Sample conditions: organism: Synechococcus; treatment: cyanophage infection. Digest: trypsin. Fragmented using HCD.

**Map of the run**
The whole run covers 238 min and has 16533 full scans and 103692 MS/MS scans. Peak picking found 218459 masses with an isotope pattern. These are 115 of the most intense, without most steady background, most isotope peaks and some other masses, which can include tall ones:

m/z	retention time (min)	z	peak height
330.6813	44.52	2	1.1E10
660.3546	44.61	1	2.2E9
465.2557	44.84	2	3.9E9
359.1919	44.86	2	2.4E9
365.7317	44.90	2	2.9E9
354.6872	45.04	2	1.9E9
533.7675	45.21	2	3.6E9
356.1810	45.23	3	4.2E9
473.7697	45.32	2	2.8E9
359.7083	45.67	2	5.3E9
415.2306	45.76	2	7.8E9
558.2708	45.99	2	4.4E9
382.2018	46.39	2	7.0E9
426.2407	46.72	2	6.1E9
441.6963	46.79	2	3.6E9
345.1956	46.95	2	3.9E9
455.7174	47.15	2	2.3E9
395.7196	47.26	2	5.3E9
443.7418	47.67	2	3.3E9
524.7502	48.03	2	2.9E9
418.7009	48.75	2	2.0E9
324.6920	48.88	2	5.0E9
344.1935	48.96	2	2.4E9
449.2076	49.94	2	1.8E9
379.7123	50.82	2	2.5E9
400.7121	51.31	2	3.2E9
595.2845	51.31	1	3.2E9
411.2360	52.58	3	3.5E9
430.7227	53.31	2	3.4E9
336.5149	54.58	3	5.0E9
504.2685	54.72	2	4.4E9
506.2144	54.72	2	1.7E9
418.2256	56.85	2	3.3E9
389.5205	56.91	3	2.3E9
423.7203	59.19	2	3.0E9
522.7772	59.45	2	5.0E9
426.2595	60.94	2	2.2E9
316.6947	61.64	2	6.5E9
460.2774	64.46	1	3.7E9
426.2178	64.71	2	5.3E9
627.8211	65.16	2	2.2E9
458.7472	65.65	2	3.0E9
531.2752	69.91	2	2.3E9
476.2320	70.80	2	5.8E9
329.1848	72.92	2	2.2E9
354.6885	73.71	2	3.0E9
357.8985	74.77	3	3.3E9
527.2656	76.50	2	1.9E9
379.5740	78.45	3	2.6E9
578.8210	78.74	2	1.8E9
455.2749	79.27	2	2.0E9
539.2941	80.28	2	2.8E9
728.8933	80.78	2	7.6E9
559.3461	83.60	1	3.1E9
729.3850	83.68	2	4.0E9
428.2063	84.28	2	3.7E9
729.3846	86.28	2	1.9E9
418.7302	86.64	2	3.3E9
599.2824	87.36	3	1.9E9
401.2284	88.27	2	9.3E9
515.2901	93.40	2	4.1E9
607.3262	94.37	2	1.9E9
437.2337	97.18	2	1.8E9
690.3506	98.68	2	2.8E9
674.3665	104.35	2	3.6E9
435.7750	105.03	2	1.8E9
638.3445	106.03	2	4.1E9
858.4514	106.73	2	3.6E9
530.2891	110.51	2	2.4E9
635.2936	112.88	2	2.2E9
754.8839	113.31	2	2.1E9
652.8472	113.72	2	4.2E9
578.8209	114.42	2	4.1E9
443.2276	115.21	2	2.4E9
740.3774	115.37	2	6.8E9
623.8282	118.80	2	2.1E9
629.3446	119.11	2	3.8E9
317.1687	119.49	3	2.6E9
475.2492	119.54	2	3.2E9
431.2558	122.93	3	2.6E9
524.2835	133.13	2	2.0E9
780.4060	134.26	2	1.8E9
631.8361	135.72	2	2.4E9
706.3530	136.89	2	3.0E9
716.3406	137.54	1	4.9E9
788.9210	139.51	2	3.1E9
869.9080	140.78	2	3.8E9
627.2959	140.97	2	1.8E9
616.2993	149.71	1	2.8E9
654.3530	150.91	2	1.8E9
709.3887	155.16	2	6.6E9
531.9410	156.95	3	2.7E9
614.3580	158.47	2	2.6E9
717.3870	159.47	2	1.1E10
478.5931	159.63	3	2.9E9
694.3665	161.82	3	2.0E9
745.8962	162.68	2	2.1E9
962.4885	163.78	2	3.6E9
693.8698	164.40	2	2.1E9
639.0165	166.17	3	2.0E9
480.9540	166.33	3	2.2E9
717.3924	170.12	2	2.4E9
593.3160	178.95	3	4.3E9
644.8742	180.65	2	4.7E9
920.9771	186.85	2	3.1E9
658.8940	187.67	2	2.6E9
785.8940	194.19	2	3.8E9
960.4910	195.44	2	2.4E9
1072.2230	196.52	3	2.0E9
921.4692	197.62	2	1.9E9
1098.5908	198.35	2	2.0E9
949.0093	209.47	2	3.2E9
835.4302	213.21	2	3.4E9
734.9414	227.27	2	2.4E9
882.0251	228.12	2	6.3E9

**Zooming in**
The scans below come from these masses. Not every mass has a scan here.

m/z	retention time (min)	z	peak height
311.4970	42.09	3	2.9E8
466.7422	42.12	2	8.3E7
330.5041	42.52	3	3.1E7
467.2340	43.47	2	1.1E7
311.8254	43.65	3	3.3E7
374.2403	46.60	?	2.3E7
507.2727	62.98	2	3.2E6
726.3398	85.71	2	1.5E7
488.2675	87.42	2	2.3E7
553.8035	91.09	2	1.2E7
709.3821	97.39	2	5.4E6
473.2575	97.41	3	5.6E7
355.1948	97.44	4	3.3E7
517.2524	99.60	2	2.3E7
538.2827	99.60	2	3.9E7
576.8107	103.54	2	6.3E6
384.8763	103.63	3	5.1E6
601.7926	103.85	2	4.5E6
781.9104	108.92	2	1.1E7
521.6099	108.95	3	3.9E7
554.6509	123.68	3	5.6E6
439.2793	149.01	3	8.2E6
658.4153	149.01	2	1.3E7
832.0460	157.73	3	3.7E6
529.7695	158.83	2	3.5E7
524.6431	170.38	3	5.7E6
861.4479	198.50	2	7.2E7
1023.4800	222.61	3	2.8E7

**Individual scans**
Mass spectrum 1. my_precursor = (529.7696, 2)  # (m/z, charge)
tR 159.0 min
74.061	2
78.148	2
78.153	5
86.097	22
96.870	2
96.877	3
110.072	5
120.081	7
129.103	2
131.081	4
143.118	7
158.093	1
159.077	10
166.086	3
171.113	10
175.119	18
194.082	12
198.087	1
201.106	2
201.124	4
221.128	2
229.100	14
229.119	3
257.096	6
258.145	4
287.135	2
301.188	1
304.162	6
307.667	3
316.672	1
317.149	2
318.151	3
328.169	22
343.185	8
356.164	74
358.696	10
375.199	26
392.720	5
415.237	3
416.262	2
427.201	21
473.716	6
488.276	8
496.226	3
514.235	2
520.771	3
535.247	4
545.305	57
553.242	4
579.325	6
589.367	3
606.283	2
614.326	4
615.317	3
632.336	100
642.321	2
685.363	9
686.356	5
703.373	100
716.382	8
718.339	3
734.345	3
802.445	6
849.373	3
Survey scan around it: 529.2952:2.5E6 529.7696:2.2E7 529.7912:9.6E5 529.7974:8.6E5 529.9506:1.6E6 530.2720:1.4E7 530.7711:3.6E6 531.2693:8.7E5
Assignment: C(pyrocam)LVASGLAER (likely, 75%)
Fragment annotation:
y6	632.34
y7	703.37
b3	356.16
y5	545.31
y3	375.20
L/I immonium	86.10
a3	328.17
b4	427.20
y1	175.12
a2	229.10
int. VA	171.11
int. AS	159.08
y7-18	685.36
y7-18(2+)	343.19
int. VA-28	143.12
b2	257.10
y2	304.16
y8	802.45
y8-18(2+)	392.72
b6-18	553.24
int. VAS	258.15
int. AS-28	131.08
y6-18	614.33
y6-18(2+)	307.67
b5-18	496.23
y2-17	287.14
b5	514.24
y1-17	158.09
y6(2+)	316.67

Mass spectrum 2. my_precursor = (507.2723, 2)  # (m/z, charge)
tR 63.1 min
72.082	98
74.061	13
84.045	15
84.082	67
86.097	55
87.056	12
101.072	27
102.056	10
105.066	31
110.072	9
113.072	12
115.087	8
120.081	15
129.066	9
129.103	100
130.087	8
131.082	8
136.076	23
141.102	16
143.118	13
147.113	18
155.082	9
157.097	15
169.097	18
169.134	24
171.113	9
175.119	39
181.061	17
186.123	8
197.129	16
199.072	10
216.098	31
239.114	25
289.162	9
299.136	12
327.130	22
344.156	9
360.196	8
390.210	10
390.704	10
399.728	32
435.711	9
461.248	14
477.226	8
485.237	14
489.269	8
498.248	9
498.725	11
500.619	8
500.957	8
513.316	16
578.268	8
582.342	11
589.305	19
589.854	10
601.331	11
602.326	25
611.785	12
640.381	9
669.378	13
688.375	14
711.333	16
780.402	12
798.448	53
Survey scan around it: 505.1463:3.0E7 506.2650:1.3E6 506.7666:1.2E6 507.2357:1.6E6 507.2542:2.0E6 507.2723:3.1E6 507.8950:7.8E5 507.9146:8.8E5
Assignment: SQPVAGDAIR (probable, 90%)
Fragment annotation:
V immonium	72.08
L/I immonium	86.10
y8	798.45
y1	175.12
y8(2+)	399.73
b2	216.10
Q immonium	101.07
y6	602.33
Q-17 immonium	84.05
b2-17	199.07

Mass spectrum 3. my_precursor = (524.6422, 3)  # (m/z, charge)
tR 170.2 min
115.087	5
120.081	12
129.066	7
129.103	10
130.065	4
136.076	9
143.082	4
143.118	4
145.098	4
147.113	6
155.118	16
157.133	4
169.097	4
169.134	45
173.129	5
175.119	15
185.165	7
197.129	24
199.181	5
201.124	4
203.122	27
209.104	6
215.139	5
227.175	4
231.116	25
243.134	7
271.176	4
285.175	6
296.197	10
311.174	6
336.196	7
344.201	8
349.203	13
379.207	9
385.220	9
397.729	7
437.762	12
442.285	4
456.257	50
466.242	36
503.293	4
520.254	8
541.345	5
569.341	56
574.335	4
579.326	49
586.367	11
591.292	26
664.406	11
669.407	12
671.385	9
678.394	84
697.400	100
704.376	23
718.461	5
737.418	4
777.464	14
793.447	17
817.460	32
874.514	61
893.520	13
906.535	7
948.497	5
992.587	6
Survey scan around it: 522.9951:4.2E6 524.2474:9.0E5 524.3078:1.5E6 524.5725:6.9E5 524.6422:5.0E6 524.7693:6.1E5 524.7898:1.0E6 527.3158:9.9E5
Assignment: RLDALQPVVISFGR via the M+1 peak (confident, 99%)
Fragment annotation:
b6	697.40
y6	678.39
y8	874.51
b5	569.34
b4	456.26
y5	579.33
int. PV-28	169.13
y4	466.24
int. PV	197.13
y1	175.12
y7	777.46
b6(2+)	349.20
b8	893.52
a6	669.41
F immonium	120.08
y8(2+)	437.76
int. PVV	296.20
b3	385.22
y3	379.21
b7(2+)	397.73
b9	992.59
b5(2+)	285.18
int. IS-28	173.13
a5	541.35
int. IS	201.12

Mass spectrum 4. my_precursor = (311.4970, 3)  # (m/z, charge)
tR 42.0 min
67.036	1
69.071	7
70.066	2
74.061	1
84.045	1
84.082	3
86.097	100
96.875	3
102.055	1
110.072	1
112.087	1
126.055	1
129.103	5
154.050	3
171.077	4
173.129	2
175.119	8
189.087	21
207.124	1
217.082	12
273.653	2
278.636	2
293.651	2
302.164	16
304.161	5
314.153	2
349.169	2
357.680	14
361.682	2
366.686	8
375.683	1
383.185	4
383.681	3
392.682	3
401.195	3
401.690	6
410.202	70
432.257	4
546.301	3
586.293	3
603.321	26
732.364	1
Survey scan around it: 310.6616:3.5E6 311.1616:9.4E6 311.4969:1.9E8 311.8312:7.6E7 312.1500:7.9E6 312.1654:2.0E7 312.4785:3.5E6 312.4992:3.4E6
Assignment: ISEGNKER (probable, 90%)
Fragment annotation:
L/I immonium	86.10
y7(2+)	410.20
y5	603.32
int. SE-28	189.09
y5(2+)	302.16
y6-18(2+)	357.68
int. SE	217.08
y1	175.12
y6(2+)	366.69
y7-17(2+)	401.69
y2	304.16
y3	432.26
y7-18(2+)	401.20
K-17 immonium	84.08
y4	546.30
y5-17	586.29
a2	173.13
y5-17(2+)	293.65
y4(2+)	273.65
E immonium	102.06
E-18 immonium	84.05
R-17 immonium	112.09
y6	732.36

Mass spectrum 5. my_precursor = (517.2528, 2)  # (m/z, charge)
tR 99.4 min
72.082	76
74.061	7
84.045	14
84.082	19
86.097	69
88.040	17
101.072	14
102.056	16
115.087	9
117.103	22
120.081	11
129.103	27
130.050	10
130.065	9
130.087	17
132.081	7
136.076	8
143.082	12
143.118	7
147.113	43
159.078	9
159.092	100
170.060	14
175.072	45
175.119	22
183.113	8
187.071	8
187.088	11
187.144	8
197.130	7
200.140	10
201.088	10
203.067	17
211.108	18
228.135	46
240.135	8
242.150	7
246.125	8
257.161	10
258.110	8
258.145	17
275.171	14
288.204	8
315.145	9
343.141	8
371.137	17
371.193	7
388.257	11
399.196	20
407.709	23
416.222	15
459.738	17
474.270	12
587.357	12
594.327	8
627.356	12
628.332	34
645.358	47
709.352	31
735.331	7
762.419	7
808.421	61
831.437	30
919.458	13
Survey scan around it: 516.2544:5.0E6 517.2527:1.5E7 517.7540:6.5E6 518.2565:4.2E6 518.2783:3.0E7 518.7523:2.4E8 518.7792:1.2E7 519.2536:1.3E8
Assignment: DSWQELQK (confident, 99%)
Fragment annotation:
W immonium	159.09
L/I immonium	86.10
y5	645.36
a2	175.07
y1	147.11
y5-17	628.33
y6	831.44
y1-18	129.10
y6-17(2+)	407.71
K-17 immonium	84.08
b2	203.07
y7(2+)	459.74
a1	88.04
y2-17	258.15
b3-18	371.14
y1-17	130.09
E immonium	102.06
y6(2+)	416.22
E-18 immonium	84.05
Q immonium	101.07
y2	275.17
y3	388.26
y2-18	257.16
int. WQ	315.15
int. QE	258.11
int. QEL	371.19
int. LQ	242.15

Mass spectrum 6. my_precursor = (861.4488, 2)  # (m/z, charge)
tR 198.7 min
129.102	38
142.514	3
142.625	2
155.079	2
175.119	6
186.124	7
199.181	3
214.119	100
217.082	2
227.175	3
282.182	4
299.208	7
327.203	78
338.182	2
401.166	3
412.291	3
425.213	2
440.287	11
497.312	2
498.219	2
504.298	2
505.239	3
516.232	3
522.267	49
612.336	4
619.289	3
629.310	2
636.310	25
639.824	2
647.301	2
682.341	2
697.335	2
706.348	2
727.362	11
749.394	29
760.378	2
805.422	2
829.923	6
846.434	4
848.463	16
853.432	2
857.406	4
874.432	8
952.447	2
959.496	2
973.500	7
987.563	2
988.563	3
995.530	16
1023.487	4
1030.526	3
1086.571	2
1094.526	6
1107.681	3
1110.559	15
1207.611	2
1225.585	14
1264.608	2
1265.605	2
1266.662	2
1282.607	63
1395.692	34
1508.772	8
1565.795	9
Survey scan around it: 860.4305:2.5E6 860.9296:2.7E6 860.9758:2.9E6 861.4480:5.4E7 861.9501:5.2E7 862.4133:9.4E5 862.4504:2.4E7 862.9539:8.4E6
Assignment: (cam)-VGLLGDDFVLNPSYR (probable, 85%)
Fragment annotation:
b2	214.12
b3	327.20
y11	1282.61
y4	522.27
a1	129.10
y12	1395.69
y6	749.39
y5	636.31
y8	995.53
y7	848.46
y9	1110.56
y10	1225.59
b7	727.36
b4	440.29
y14	1565.80
b8	874.43
y13	1508.77
a2	186.12
a3	299.21
b9	973.50
y1	175.12
b6	612.34
a8	846.43
y4-17	505.24
int. LL-28	199.18
int. LL	227.18
int. LGDD	401.17
y5-17	619.29
a4	412.29
y3	425.21
b5	497.31
y2	338.18

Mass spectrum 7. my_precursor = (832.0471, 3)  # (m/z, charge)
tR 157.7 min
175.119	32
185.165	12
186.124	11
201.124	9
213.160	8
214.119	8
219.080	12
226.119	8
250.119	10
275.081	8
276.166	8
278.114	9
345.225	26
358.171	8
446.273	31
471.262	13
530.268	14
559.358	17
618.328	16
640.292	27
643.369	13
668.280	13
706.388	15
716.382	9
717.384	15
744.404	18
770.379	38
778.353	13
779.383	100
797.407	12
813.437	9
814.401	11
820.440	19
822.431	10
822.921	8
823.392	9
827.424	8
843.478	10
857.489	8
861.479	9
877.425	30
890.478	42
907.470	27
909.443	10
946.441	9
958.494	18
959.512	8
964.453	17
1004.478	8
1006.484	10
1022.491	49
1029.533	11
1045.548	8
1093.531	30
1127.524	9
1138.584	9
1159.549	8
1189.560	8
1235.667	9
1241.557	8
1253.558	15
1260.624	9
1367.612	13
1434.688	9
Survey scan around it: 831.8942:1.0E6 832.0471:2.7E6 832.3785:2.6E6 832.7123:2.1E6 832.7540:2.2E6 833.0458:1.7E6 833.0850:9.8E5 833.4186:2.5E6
Assignment: NKDIFC(cam)VSYNC(cam)ADSNM(ox)LTGLR (confident, 99%)
Fragment annotation:
y9	1022.49
y1	175.12
y4	446.27
y10	1093.53
b7	877.43
y8	907.47
y3	345.23
y7	820.44
y9-64	958.49
y5	559.36
b8	964.45
b5	618.33
y11	1253.56
y6	706.39
b4	471.26
y12	1367.61
b6	778.35
y10-64	1029.53
int. YN-28	250.12
b9	1127.52
int. YN	278.11
b8-18	946.44
y11-64	1189.56
b10	1241.56
b2-17	226.12
y9-18	1004.48
b3	358.17
int. NC(cam)	275.08

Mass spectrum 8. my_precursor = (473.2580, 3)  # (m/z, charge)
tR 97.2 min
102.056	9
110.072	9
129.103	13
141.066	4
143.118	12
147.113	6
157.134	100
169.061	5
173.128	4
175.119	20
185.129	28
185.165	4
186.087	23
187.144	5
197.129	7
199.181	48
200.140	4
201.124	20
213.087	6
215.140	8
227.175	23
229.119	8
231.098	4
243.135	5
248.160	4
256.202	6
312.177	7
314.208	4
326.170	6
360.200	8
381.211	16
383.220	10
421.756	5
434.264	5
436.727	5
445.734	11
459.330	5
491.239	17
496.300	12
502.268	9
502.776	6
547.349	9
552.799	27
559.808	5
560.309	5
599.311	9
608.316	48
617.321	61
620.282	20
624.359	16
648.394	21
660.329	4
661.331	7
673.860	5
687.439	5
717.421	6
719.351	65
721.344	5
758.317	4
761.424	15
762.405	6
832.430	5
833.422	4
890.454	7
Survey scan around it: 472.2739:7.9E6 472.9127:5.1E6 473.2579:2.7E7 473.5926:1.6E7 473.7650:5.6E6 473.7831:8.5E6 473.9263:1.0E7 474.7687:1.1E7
Assignment: AIETLEHQLAHR (confident, 99%)
Fragment annotation:
a2	157.13
y10(2+)	617.32
y10-18(2+)	608.32
b2	185.13
y9(2+)	552.80
y1	175.12
y5	624.36
y6(2+)	381.21
y6	761.42
y4	496.30
y7(2+)	445.73
y3	383.22
y8(2+)	502.27
H immonium	110.07
E immonium	102.06
int. TL	215.14
y2	312.18
y7	890.45
int. TL-18	197.13
int. ET-18	213.09
int. TL-28	187.14
y7-18(2+)	436.73
y11(2+)	673.86
int. IE	243.14
int. ET	231.10

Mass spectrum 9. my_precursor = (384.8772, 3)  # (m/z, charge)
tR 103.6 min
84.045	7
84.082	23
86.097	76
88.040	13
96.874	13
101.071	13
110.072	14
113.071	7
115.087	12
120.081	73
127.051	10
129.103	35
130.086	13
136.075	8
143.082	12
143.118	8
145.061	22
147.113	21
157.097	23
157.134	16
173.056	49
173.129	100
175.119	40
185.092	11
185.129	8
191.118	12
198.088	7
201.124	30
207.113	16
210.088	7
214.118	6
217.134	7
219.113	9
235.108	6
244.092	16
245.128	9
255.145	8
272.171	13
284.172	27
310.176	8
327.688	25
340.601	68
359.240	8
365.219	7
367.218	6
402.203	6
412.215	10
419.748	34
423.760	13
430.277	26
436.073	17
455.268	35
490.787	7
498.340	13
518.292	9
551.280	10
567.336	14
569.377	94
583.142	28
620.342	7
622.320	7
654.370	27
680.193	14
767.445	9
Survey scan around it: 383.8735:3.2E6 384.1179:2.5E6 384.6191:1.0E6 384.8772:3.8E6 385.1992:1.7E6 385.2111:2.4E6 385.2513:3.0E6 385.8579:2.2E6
Assignment: DGAAALSHALAR (confident, 99%)
Fragment annotation:
L/I immonium	86.10
b2	173.06
y1	175.12
y9(2+)	455.27
y8(2+)	419.75
y5(2+)	284.17
y6	654.37
y4	430.28
y6(2+)	327.69
a2	145.06
b3	244.09
y5	567.34
H immonium	110.07
a1	88.04
y7	767.45
y3	359.24
y10(2+)	490.79
int. AAA	214.12

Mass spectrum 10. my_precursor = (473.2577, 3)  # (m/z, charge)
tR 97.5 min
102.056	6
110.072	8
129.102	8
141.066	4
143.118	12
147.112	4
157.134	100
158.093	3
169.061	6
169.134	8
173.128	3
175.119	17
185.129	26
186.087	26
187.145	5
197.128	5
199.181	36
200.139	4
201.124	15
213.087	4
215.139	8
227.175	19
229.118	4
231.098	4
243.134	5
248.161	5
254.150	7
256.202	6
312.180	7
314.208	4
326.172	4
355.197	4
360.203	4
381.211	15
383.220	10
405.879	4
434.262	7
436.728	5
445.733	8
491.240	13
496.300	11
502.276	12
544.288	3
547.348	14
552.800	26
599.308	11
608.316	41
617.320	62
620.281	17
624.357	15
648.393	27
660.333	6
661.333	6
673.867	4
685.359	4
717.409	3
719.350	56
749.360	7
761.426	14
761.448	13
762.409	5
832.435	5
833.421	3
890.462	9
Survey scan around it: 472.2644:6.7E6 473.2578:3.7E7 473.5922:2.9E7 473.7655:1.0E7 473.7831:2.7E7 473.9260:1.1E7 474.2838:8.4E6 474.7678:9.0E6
Same precursor as scan 8 and at about the same time. Recurring here: that scan's y6, y6(2+), y7, y7(2+), y8(2+), y9(2+), y10(2+) and y11(2+).
Assignment: AIETLEHQLAHR (confident, 99%)
Fragment annotation:
a2	157.13
y10(2+)	617.32
y10-18(2+)	608.32
y9(2+)	552.80
b2	185.13
y1	175.12
y6(2+)	381.21
y5	624.36
y6	761.43
y8(2+)	502.28
y4	496.30
y3	383.22
y7	890.46
H immonium	110.07
int. TL	215.14
y7(2+)	445.73
y2	312.18
E immonium	102.06
y7-18(2+)	436.73
int. TL-18	197.13
int. TL-28	187.15
int. IE	243.13
y11(2+)	673.87
int. ET	231.10
int. ET-18	213.09
y1-17	158.09
y9-17(2+)	544.29

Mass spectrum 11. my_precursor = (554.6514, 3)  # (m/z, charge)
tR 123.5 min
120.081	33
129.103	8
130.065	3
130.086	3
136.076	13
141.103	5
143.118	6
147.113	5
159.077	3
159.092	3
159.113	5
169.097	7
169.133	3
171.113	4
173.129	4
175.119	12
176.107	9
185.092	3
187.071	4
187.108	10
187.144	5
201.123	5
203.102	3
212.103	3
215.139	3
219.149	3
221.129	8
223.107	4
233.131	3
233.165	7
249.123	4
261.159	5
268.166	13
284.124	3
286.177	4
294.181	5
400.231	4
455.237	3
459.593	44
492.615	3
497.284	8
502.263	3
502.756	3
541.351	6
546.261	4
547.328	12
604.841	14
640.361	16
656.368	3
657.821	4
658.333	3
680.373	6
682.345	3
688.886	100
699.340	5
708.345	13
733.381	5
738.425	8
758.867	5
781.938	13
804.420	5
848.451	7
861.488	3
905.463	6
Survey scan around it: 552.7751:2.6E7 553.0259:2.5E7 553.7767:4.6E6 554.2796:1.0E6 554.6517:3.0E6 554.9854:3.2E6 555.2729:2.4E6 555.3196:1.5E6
Assignment: VSVPADQIEPVRVPR (confident, 99%)
Fragment annotation:
y12(2+)	688.89
y12(3+)	459.59
y11(2+)	640.36
y10(2+)	604.84
y14(2+)	781.94
b3-18	268.17
y1	175.12
y9(2+)	547.33
b2	187.11
y13(2+)	738.43
b2-18	169.10
y12-17(2+)	680.37
a2	159.11
int. AD	187.07
b3	286.18
int. AD-28	159.08
int. PAD	284.12
y13(3+)	492.62

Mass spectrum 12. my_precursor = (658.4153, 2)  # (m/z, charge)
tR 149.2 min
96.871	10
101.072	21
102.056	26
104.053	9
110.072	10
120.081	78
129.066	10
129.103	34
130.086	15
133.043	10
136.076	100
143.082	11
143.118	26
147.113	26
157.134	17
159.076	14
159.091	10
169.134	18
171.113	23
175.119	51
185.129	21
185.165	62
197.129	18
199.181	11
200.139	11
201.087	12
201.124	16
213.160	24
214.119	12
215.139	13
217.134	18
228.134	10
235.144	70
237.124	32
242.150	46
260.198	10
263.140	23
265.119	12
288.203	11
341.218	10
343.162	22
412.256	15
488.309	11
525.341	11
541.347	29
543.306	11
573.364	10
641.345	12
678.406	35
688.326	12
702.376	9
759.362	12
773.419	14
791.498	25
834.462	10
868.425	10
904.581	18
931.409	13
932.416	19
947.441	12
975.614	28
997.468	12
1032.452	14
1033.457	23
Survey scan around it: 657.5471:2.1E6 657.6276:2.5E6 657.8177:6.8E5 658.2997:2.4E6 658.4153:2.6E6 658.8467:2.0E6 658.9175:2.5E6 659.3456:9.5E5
Assignment: GIAVAILHPGLVR (confident, 99%)
Fragment annotation:
y1	175.12
b3	242.15
y6	678.41
y5	541.35
y9	975.61
a2	143.12
y7	791.50
b2	171.11
y8	904.58
b5	412.26
b6	525.34
y9(2+)	488.31
y11(2+)	573.36
H immonium	110.07
b4	341.22

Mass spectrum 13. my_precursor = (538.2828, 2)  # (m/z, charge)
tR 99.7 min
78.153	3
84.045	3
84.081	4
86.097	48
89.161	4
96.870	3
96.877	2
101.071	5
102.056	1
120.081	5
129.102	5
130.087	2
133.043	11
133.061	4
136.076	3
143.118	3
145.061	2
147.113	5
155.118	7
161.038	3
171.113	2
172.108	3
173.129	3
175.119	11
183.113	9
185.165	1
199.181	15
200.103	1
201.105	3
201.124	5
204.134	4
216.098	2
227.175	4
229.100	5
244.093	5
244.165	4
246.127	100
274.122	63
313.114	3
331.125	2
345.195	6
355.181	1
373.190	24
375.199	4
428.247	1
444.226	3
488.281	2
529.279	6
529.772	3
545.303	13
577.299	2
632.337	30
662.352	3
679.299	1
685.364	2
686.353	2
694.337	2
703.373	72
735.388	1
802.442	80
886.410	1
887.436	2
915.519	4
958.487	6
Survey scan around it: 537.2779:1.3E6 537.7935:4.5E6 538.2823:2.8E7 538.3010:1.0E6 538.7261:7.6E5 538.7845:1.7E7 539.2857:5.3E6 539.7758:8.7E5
Assignment: C(cam)LVASGLAER (confident, 99%)
Fragment annotation:
a2	246.13
y8	802.44
y7	703.37
b2	274.12
L/I immonium	86.10
y6	632.34
b3	373.19
y5	545.30
a1	133.04
y1	175.12
precursor-18(2+)	529.28
a3	345.20
y9	915.52
y3	375.20
precursor-17(2+)	529.77
E-18 immonium	84.05
b4	444.23
int. VA-28	143.12
y7-18	685.36
y7-17	686.35
int. SG	145.06
int. ASG	216.10
int. VA	171.11
y4	488.28
E immonium	102.06
b3-18	355.18

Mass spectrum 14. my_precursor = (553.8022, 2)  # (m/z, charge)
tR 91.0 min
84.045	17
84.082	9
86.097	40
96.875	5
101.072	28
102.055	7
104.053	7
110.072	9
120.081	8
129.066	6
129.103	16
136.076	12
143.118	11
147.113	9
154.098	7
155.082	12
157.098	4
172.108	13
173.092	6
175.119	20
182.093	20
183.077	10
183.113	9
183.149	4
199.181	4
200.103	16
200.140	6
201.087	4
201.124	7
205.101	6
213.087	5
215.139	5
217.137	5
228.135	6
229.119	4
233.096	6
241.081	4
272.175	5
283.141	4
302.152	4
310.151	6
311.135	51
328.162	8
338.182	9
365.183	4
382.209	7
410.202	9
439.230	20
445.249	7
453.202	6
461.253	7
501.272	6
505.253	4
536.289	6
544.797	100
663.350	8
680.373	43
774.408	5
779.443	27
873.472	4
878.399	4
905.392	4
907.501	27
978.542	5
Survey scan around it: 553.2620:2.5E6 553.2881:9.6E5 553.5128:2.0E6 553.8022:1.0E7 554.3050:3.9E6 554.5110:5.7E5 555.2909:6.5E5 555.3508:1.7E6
Assignment: QAQVQLTYR (confident, 99%)
Fragment annotation:
precursor-18(2+)	544.80
b3-17	311.14
y5	680.37
L/I immonium	86.10
a1	101.07
y7	907.50
y6	779.44
b2-18	182.09
y1	175.12
y3	439.23
Q-17 immonium	84.05
b2	200.10
a2	172.11
Y immonium	136.08
b2-17	183.08
b4-17	410.20
y2	338.18
y5-17	663.35
b3	328.16
y7-18(2+)	445.25
int. QV-28	200.14
b3-18	310.15
int. QV	228.14
y8	978.54
int. LT	215.14

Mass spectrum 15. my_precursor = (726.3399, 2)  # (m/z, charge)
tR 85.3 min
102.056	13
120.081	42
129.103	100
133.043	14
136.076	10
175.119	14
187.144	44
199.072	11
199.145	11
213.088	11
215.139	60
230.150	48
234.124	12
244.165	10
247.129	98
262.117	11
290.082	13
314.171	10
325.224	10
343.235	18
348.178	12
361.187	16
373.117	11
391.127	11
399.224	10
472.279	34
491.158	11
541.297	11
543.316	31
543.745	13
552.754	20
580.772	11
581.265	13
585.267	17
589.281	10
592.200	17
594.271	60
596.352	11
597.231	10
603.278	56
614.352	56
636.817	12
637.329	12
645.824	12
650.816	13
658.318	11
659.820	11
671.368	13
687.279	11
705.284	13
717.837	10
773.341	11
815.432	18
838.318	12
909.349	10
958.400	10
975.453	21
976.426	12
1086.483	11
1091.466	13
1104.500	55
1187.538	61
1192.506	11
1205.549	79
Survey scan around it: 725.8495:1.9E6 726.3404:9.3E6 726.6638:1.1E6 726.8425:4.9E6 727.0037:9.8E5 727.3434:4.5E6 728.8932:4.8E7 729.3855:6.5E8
Assignment: TKIEAAGGSC(cam)ETLD (confident, 99%)
Fragment annotation:
y2	247.13
b12	1205.55
b12-18	1187.54
b12-18(2+)	594.27
int. TL	215.14
b12(2+)	603.28
b6	614.35
b11	1104.50
b2	230.15
int. TL-28	187.14
b4	472.28
b5	543.32
b10	975.45
b11(2+)	552.75
b9	815.43
b3	343.24
C(cam) immonium	133.04
b13-18(2+)	650.82
int. C(cam)E	290.08
b7	671.37
E immonium	102.06
b11-18(2+)	543.75
y3	348.18
b13(2+)	659.82
b11-18	1086.48
int. C(cam)ET-18	373.12
int. C(cam)ET	391.13
b3-18	325.22
int. IEA	314.17

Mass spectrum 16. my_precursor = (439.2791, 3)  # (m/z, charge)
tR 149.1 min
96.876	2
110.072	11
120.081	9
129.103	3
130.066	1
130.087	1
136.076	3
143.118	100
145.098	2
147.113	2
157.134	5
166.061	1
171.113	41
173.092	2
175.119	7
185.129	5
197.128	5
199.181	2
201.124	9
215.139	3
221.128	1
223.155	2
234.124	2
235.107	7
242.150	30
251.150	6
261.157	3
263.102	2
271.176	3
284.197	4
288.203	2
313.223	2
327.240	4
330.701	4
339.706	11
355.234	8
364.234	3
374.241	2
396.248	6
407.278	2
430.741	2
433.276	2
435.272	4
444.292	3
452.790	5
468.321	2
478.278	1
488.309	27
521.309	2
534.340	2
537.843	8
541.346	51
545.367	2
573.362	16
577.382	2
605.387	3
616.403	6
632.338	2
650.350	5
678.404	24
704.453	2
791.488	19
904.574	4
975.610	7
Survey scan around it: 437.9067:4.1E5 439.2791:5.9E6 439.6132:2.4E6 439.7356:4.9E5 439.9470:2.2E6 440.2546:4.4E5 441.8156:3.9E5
The same neutral mass as scan 12, in a different charge state and at about the same time. Recurring here: that scan's y1, y5, y6, y7, y8, y9, y9(2+) and y11(2+).
Assignment: GIAVAILHPGLVR (confident, 99%)
Fragment annotation:
a2	143.12
y5	541.35
b2	171.11
b3	242.15
y9(2+)	488.31
y6	678.40
y7	791.49
y11(2+)	573.36
H immonium	110.07
y6(2+)	339.71
int. IAVA	355.23
y10(2+)	537.84
y1	175.12
y9	975.61
int. LH	251.15
y7(2+)	396.25
y8(2+)	452.79
int. IA-28	157.13
int. IA	185.13
y8	904.57
int. AILH	435.27
int. IAV	284.20
y5(2+)	271.18
int. ILH	364.23
y4	444.29
int. LH-28	223.16
precursor-18(3+)	433.28

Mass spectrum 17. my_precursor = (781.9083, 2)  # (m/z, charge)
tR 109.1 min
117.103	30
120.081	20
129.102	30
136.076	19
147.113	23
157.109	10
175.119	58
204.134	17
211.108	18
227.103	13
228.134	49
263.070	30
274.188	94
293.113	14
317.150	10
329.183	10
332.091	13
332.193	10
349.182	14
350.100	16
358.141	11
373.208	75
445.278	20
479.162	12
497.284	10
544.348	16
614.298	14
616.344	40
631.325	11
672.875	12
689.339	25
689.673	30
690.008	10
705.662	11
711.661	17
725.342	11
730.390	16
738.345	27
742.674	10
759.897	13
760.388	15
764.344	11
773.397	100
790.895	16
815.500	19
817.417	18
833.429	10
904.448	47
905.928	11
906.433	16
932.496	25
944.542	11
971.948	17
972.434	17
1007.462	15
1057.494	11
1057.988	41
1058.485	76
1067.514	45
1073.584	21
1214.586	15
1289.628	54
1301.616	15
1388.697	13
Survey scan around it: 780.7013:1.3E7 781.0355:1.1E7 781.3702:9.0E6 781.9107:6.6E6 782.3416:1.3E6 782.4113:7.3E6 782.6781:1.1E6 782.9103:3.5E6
Assignment: RVGGATYQVPMEVR (probable, 90%)
Fragment annotation:
precursor-17(2+)	773.40
y2	274.19
y1	175.12
b12	1289.63
b9	932.50
Y immonium	136.08
y6	730.39
y5-17	614.30
b13	1388.70
y5	631.33
int. PME	358.14
b8	833.43
y1-18	157.11

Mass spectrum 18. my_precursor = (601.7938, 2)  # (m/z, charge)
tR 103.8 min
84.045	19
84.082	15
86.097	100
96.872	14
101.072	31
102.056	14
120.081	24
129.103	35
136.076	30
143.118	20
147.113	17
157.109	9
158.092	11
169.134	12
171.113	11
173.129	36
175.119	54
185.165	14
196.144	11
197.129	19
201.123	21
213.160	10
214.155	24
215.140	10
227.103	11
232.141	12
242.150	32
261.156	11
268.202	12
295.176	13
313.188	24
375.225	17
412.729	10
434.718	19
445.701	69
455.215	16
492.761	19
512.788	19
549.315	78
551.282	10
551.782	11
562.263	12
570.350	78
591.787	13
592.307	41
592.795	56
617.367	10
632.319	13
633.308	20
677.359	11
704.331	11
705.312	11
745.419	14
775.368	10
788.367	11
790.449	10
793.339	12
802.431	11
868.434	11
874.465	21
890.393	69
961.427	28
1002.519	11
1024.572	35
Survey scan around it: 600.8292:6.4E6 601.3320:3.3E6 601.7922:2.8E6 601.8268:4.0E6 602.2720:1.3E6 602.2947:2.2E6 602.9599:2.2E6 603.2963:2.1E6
Assignment: QLAPC(cam)ASNWR (confident, 99%)
Fragment annotation:
L/I immonium	86.10
y7(2+)	445.70
y7	890.39
y1	175.12
b2	242.15
a1	101.07
y8	961.43
a2	214.16
b3	313.19
y5	633.31
Q-17 immonium	84.05
b3-18	295.18
y6	793.34
y1-17	158.09
y1-18	157.11

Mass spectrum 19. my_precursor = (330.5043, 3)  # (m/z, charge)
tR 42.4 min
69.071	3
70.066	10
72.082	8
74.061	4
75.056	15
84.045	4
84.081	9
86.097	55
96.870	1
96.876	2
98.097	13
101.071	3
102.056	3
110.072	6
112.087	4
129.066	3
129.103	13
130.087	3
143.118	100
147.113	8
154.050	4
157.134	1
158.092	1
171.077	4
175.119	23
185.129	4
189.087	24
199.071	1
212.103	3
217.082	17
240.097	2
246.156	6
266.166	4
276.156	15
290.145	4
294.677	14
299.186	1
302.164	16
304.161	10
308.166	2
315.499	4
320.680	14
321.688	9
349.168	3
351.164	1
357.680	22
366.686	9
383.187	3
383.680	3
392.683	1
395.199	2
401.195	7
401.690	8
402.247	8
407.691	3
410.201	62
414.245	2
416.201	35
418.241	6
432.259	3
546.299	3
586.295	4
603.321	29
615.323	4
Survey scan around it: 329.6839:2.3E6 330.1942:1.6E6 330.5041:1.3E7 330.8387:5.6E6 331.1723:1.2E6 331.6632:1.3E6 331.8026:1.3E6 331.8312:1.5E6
Relative to scan 4, this peptide measures about 57.02 Da heavier. Shared peaks include that scan's y1, y2, y3, y4, y5, y5(2+), y6(2+) and y7(2+).
Assignment: (cam)-ISEGNKER (likely, 75%)
Fragment annotation:
a1	143.12
y7(2+)	410.20
L/I immonium	86.10
y5	603.32
int. SE-28	189.09
y1	175.12
y6-18(2+)	357.68
int. SE	217.08
y5(2+)	302.16
y2	304.16
K-17 immonium	84.08
y6(2+)	366.69
y7-17(2+)	401.69
y7-18(2+)	401.20
E-18 immonium	84.05
R-17 immonium	112.09
y5-17	586.30
y3	432.26
y4	546.30
E immonium	102.06
y3-18	414.25
int. SE-18	199.07
y1-17	158.09

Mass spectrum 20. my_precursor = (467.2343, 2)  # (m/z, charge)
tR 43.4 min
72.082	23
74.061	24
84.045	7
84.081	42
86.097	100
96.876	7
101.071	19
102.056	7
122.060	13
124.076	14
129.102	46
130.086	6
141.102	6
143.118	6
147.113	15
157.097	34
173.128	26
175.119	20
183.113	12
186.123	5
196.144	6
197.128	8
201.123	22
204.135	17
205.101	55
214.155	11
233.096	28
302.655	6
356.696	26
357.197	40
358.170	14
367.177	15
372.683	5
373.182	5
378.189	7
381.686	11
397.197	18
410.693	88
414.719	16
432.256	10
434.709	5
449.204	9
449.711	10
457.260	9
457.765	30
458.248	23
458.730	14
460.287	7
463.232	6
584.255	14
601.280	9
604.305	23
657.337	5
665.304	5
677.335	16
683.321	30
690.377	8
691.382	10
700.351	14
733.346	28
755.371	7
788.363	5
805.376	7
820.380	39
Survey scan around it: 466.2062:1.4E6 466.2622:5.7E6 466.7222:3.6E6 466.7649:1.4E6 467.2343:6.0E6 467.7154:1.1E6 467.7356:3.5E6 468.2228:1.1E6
Against scan 4, the neutral mass is about 0.98 Da heavier. Recurring here: that scan's y1 and y3. Moved by the same mass, divided by the ion's charge: that scan's y5 to 604.31, y5(2+) to 302.66, y6 to 733.35, y6(2+) to 367.18, y7(2+) to 410.69.
Assignment: ISEGN(deam)KER (probable, 95%)
Fragment annotation:
L/I immonium	86.10
y7(2+)	410.69
K-17 immonium	84.08
y7	820.38
y6	733.35
a2	173.13
y5	604.31
b2	201.12
y1	175.12
y6(2+)	367.18
y6-18(2+)	358.17
b2-18	183.11
y3	432.26
E-18 immonium	84.05
E immonium	102.06
y5(2+)	302.66

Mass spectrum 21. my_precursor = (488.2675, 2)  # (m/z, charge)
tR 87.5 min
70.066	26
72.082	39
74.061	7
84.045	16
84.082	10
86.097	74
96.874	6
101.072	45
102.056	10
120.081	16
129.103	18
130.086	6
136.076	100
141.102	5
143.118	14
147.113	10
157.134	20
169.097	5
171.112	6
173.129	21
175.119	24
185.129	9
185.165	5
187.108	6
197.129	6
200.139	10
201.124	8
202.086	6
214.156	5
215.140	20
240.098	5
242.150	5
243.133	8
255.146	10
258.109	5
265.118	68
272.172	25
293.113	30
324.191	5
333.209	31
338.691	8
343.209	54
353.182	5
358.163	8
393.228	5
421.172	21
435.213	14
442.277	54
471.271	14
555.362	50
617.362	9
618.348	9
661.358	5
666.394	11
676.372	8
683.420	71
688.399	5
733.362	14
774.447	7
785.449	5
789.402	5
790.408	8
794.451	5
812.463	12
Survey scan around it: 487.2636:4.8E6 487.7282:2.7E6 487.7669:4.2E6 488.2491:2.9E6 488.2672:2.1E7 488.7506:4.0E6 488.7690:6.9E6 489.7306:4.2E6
Assignment: YEQLVAPR (confident, 99%)
Fragment annotation:
Y immonium	136.08
L/I immonium	86.10
y6	683.42
a2	265.12
y4	442.28
y3	343.21
y5	555.36
Q immonium	101.07
V immonium	72.08
b2	293.11
P immonium	70.07
y2	272.17
y1	175.12
b3	421.17
E-18 immonium	84.05
int. VA-28	143.12
y7	812.46
y6-17	666.39
y2-17	255.15
E immonium	102.06
int. VA	171.11
int. AP	169.10
int. EQ	258.11
y7-18	794.45
int. EQ-18	240.10
int. QL	242.15
int. QL-28	214.16
int. AP-28	141.10

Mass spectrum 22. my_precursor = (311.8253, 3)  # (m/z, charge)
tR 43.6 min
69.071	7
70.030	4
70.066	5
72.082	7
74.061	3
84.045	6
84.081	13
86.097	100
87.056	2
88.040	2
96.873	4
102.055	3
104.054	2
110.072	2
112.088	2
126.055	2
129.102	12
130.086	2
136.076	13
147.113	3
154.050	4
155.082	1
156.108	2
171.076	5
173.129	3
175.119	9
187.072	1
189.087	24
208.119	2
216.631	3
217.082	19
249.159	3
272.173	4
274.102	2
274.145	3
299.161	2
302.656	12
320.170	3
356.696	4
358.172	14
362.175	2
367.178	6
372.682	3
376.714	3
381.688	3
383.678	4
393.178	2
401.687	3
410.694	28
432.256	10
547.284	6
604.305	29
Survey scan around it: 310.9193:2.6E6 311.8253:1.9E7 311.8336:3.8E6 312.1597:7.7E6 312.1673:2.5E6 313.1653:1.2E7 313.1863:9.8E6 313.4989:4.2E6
Same neutral mass as scan 20, at another charge and at about the same time. Recurring here: that scan's y1, y3, y5, y5(2+), y6(2+) and y7(2+).
Assignment: ISEGN(deam)KER (confident, 99%)
Fragment annotation:
L/I immonium	86.10
y5	604.31
y7(2+)	410.69
int. SE-28	189.09
int. SE	217.08
y6-18(2+)	358.17
K-17 immonium	84.08
y5(2+)	302.66
y3	432.26
y1	175.12
E-18 immonium	84.05
y4	547.28
y6(2+)	367.18
E immonium	102.06
y4(2+)	274.15
a2	173.13
y7-18(2+)	401.69
y3(2+)	216.63
R-17 immonium	112.09
int. SEG	274.10
y3-17(2+)	208.12
int. EG	187.07

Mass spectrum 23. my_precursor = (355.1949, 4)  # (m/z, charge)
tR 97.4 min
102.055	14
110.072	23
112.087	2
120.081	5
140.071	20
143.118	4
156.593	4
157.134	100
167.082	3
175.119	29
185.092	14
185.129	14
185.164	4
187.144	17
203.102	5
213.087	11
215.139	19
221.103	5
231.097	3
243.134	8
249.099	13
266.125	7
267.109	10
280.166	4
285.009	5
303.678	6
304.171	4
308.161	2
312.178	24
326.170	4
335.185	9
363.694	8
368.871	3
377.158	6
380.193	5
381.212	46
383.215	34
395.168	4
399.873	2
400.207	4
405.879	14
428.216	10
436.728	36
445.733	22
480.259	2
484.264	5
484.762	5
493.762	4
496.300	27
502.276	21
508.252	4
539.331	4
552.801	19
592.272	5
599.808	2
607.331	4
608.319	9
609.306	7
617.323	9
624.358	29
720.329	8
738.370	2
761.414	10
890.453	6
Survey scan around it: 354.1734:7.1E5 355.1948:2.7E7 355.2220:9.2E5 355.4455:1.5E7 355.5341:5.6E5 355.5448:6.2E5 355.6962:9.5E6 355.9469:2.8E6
The same neutral mass as scan 10, at another charge and at about the same time. Shared peaks include that scan's y5, y6, y6(2+), y7, y7(2+), y8(2+), y9(2+) and y10(2+).
Assignment: AIETLEHQLAHR (confident, 99%)
Fragment annotation:
a2	157.13
y6(2+)	381.21
y7-18(2+)	436.73
y3	383.22
y5	624.36
y1	175.12
y4	496.30
y2	312.18
H immonium	110.07
y7(2+)	445.73
y8(2+)	502.28
y9(2+)	552.80
int. TL	215.14
int. TL-28	187.14
b2	185.13
E immonium	102.06
int. EH-18	249.10
int. ET-18	213.09
y6	761.41
int. EH	267.11
y10-18(2+)	608.32
y10(2+)	617.32
y8(3+)	335.19
int. IE	243.13
int. HQ	266.13
int. EHQ-18	377.16
y7	890.45
int. ET-28	203.10
int. LEH	380.19
y2(2+)	156.59
y5-17(2+)	304.17
y5-17	607.33
y8-17(2+)	493.76
int. LEHQ	508.25
int. EHQ	395.17
int. ET	231.10
y9(3+)	368.87
R-17 immonium	112.09

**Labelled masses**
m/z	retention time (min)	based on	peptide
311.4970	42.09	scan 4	ISEGNKER
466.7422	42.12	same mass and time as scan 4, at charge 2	ISEGNKER
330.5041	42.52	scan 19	(cam)-ISEGNKER (uncertain)
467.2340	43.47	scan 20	ISEGN(deam)KER
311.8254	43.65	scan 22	ISEGN(deam)KER
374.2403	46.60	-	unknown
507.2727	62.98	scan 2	SQPVAGDAIR
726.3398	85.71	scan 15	TKIEAAGGSC(cam)ETLD
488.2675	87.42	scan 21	YEQLVAPR
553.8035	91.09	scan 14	QAQVQLTYR
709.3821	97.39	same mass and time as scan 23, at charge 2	AIETLEHQLAHR
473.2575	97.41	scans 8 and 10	AIETLEHQLAHR
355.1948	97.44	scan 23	AIETLEHQLAHR
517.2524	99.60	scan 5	DSWQELQK
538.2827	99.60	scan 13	C(cam)LVASGLAER
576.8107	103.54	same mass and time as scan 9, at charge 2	DGAAALSHALAR
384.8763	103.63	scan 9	DGAAALSHALAR
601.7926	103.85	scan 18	QLAPC(cam)ASNWR
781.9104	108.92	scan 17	RVGGATYQVPMEVR
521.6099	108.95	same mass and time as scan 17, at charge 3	RVGGATYQVPMEVR
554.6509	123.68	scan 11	VSVPADQIEPVRVPR
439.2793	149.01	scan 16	GIAVAILHPGLVR
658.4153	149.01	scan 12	GIAVAILHPGLVR
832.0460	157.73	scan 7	NKDIFC(cam)VSYNC(cam)ADSNM(ox)LTGLR
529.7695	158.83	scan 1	C(pyrocam)LVASGLAER (uncertain)
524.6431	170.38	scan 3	RLDALQPVVISFGR via the M+1 peak
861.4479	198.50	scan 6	(cam)-VGLLGDDFVLNPSYR
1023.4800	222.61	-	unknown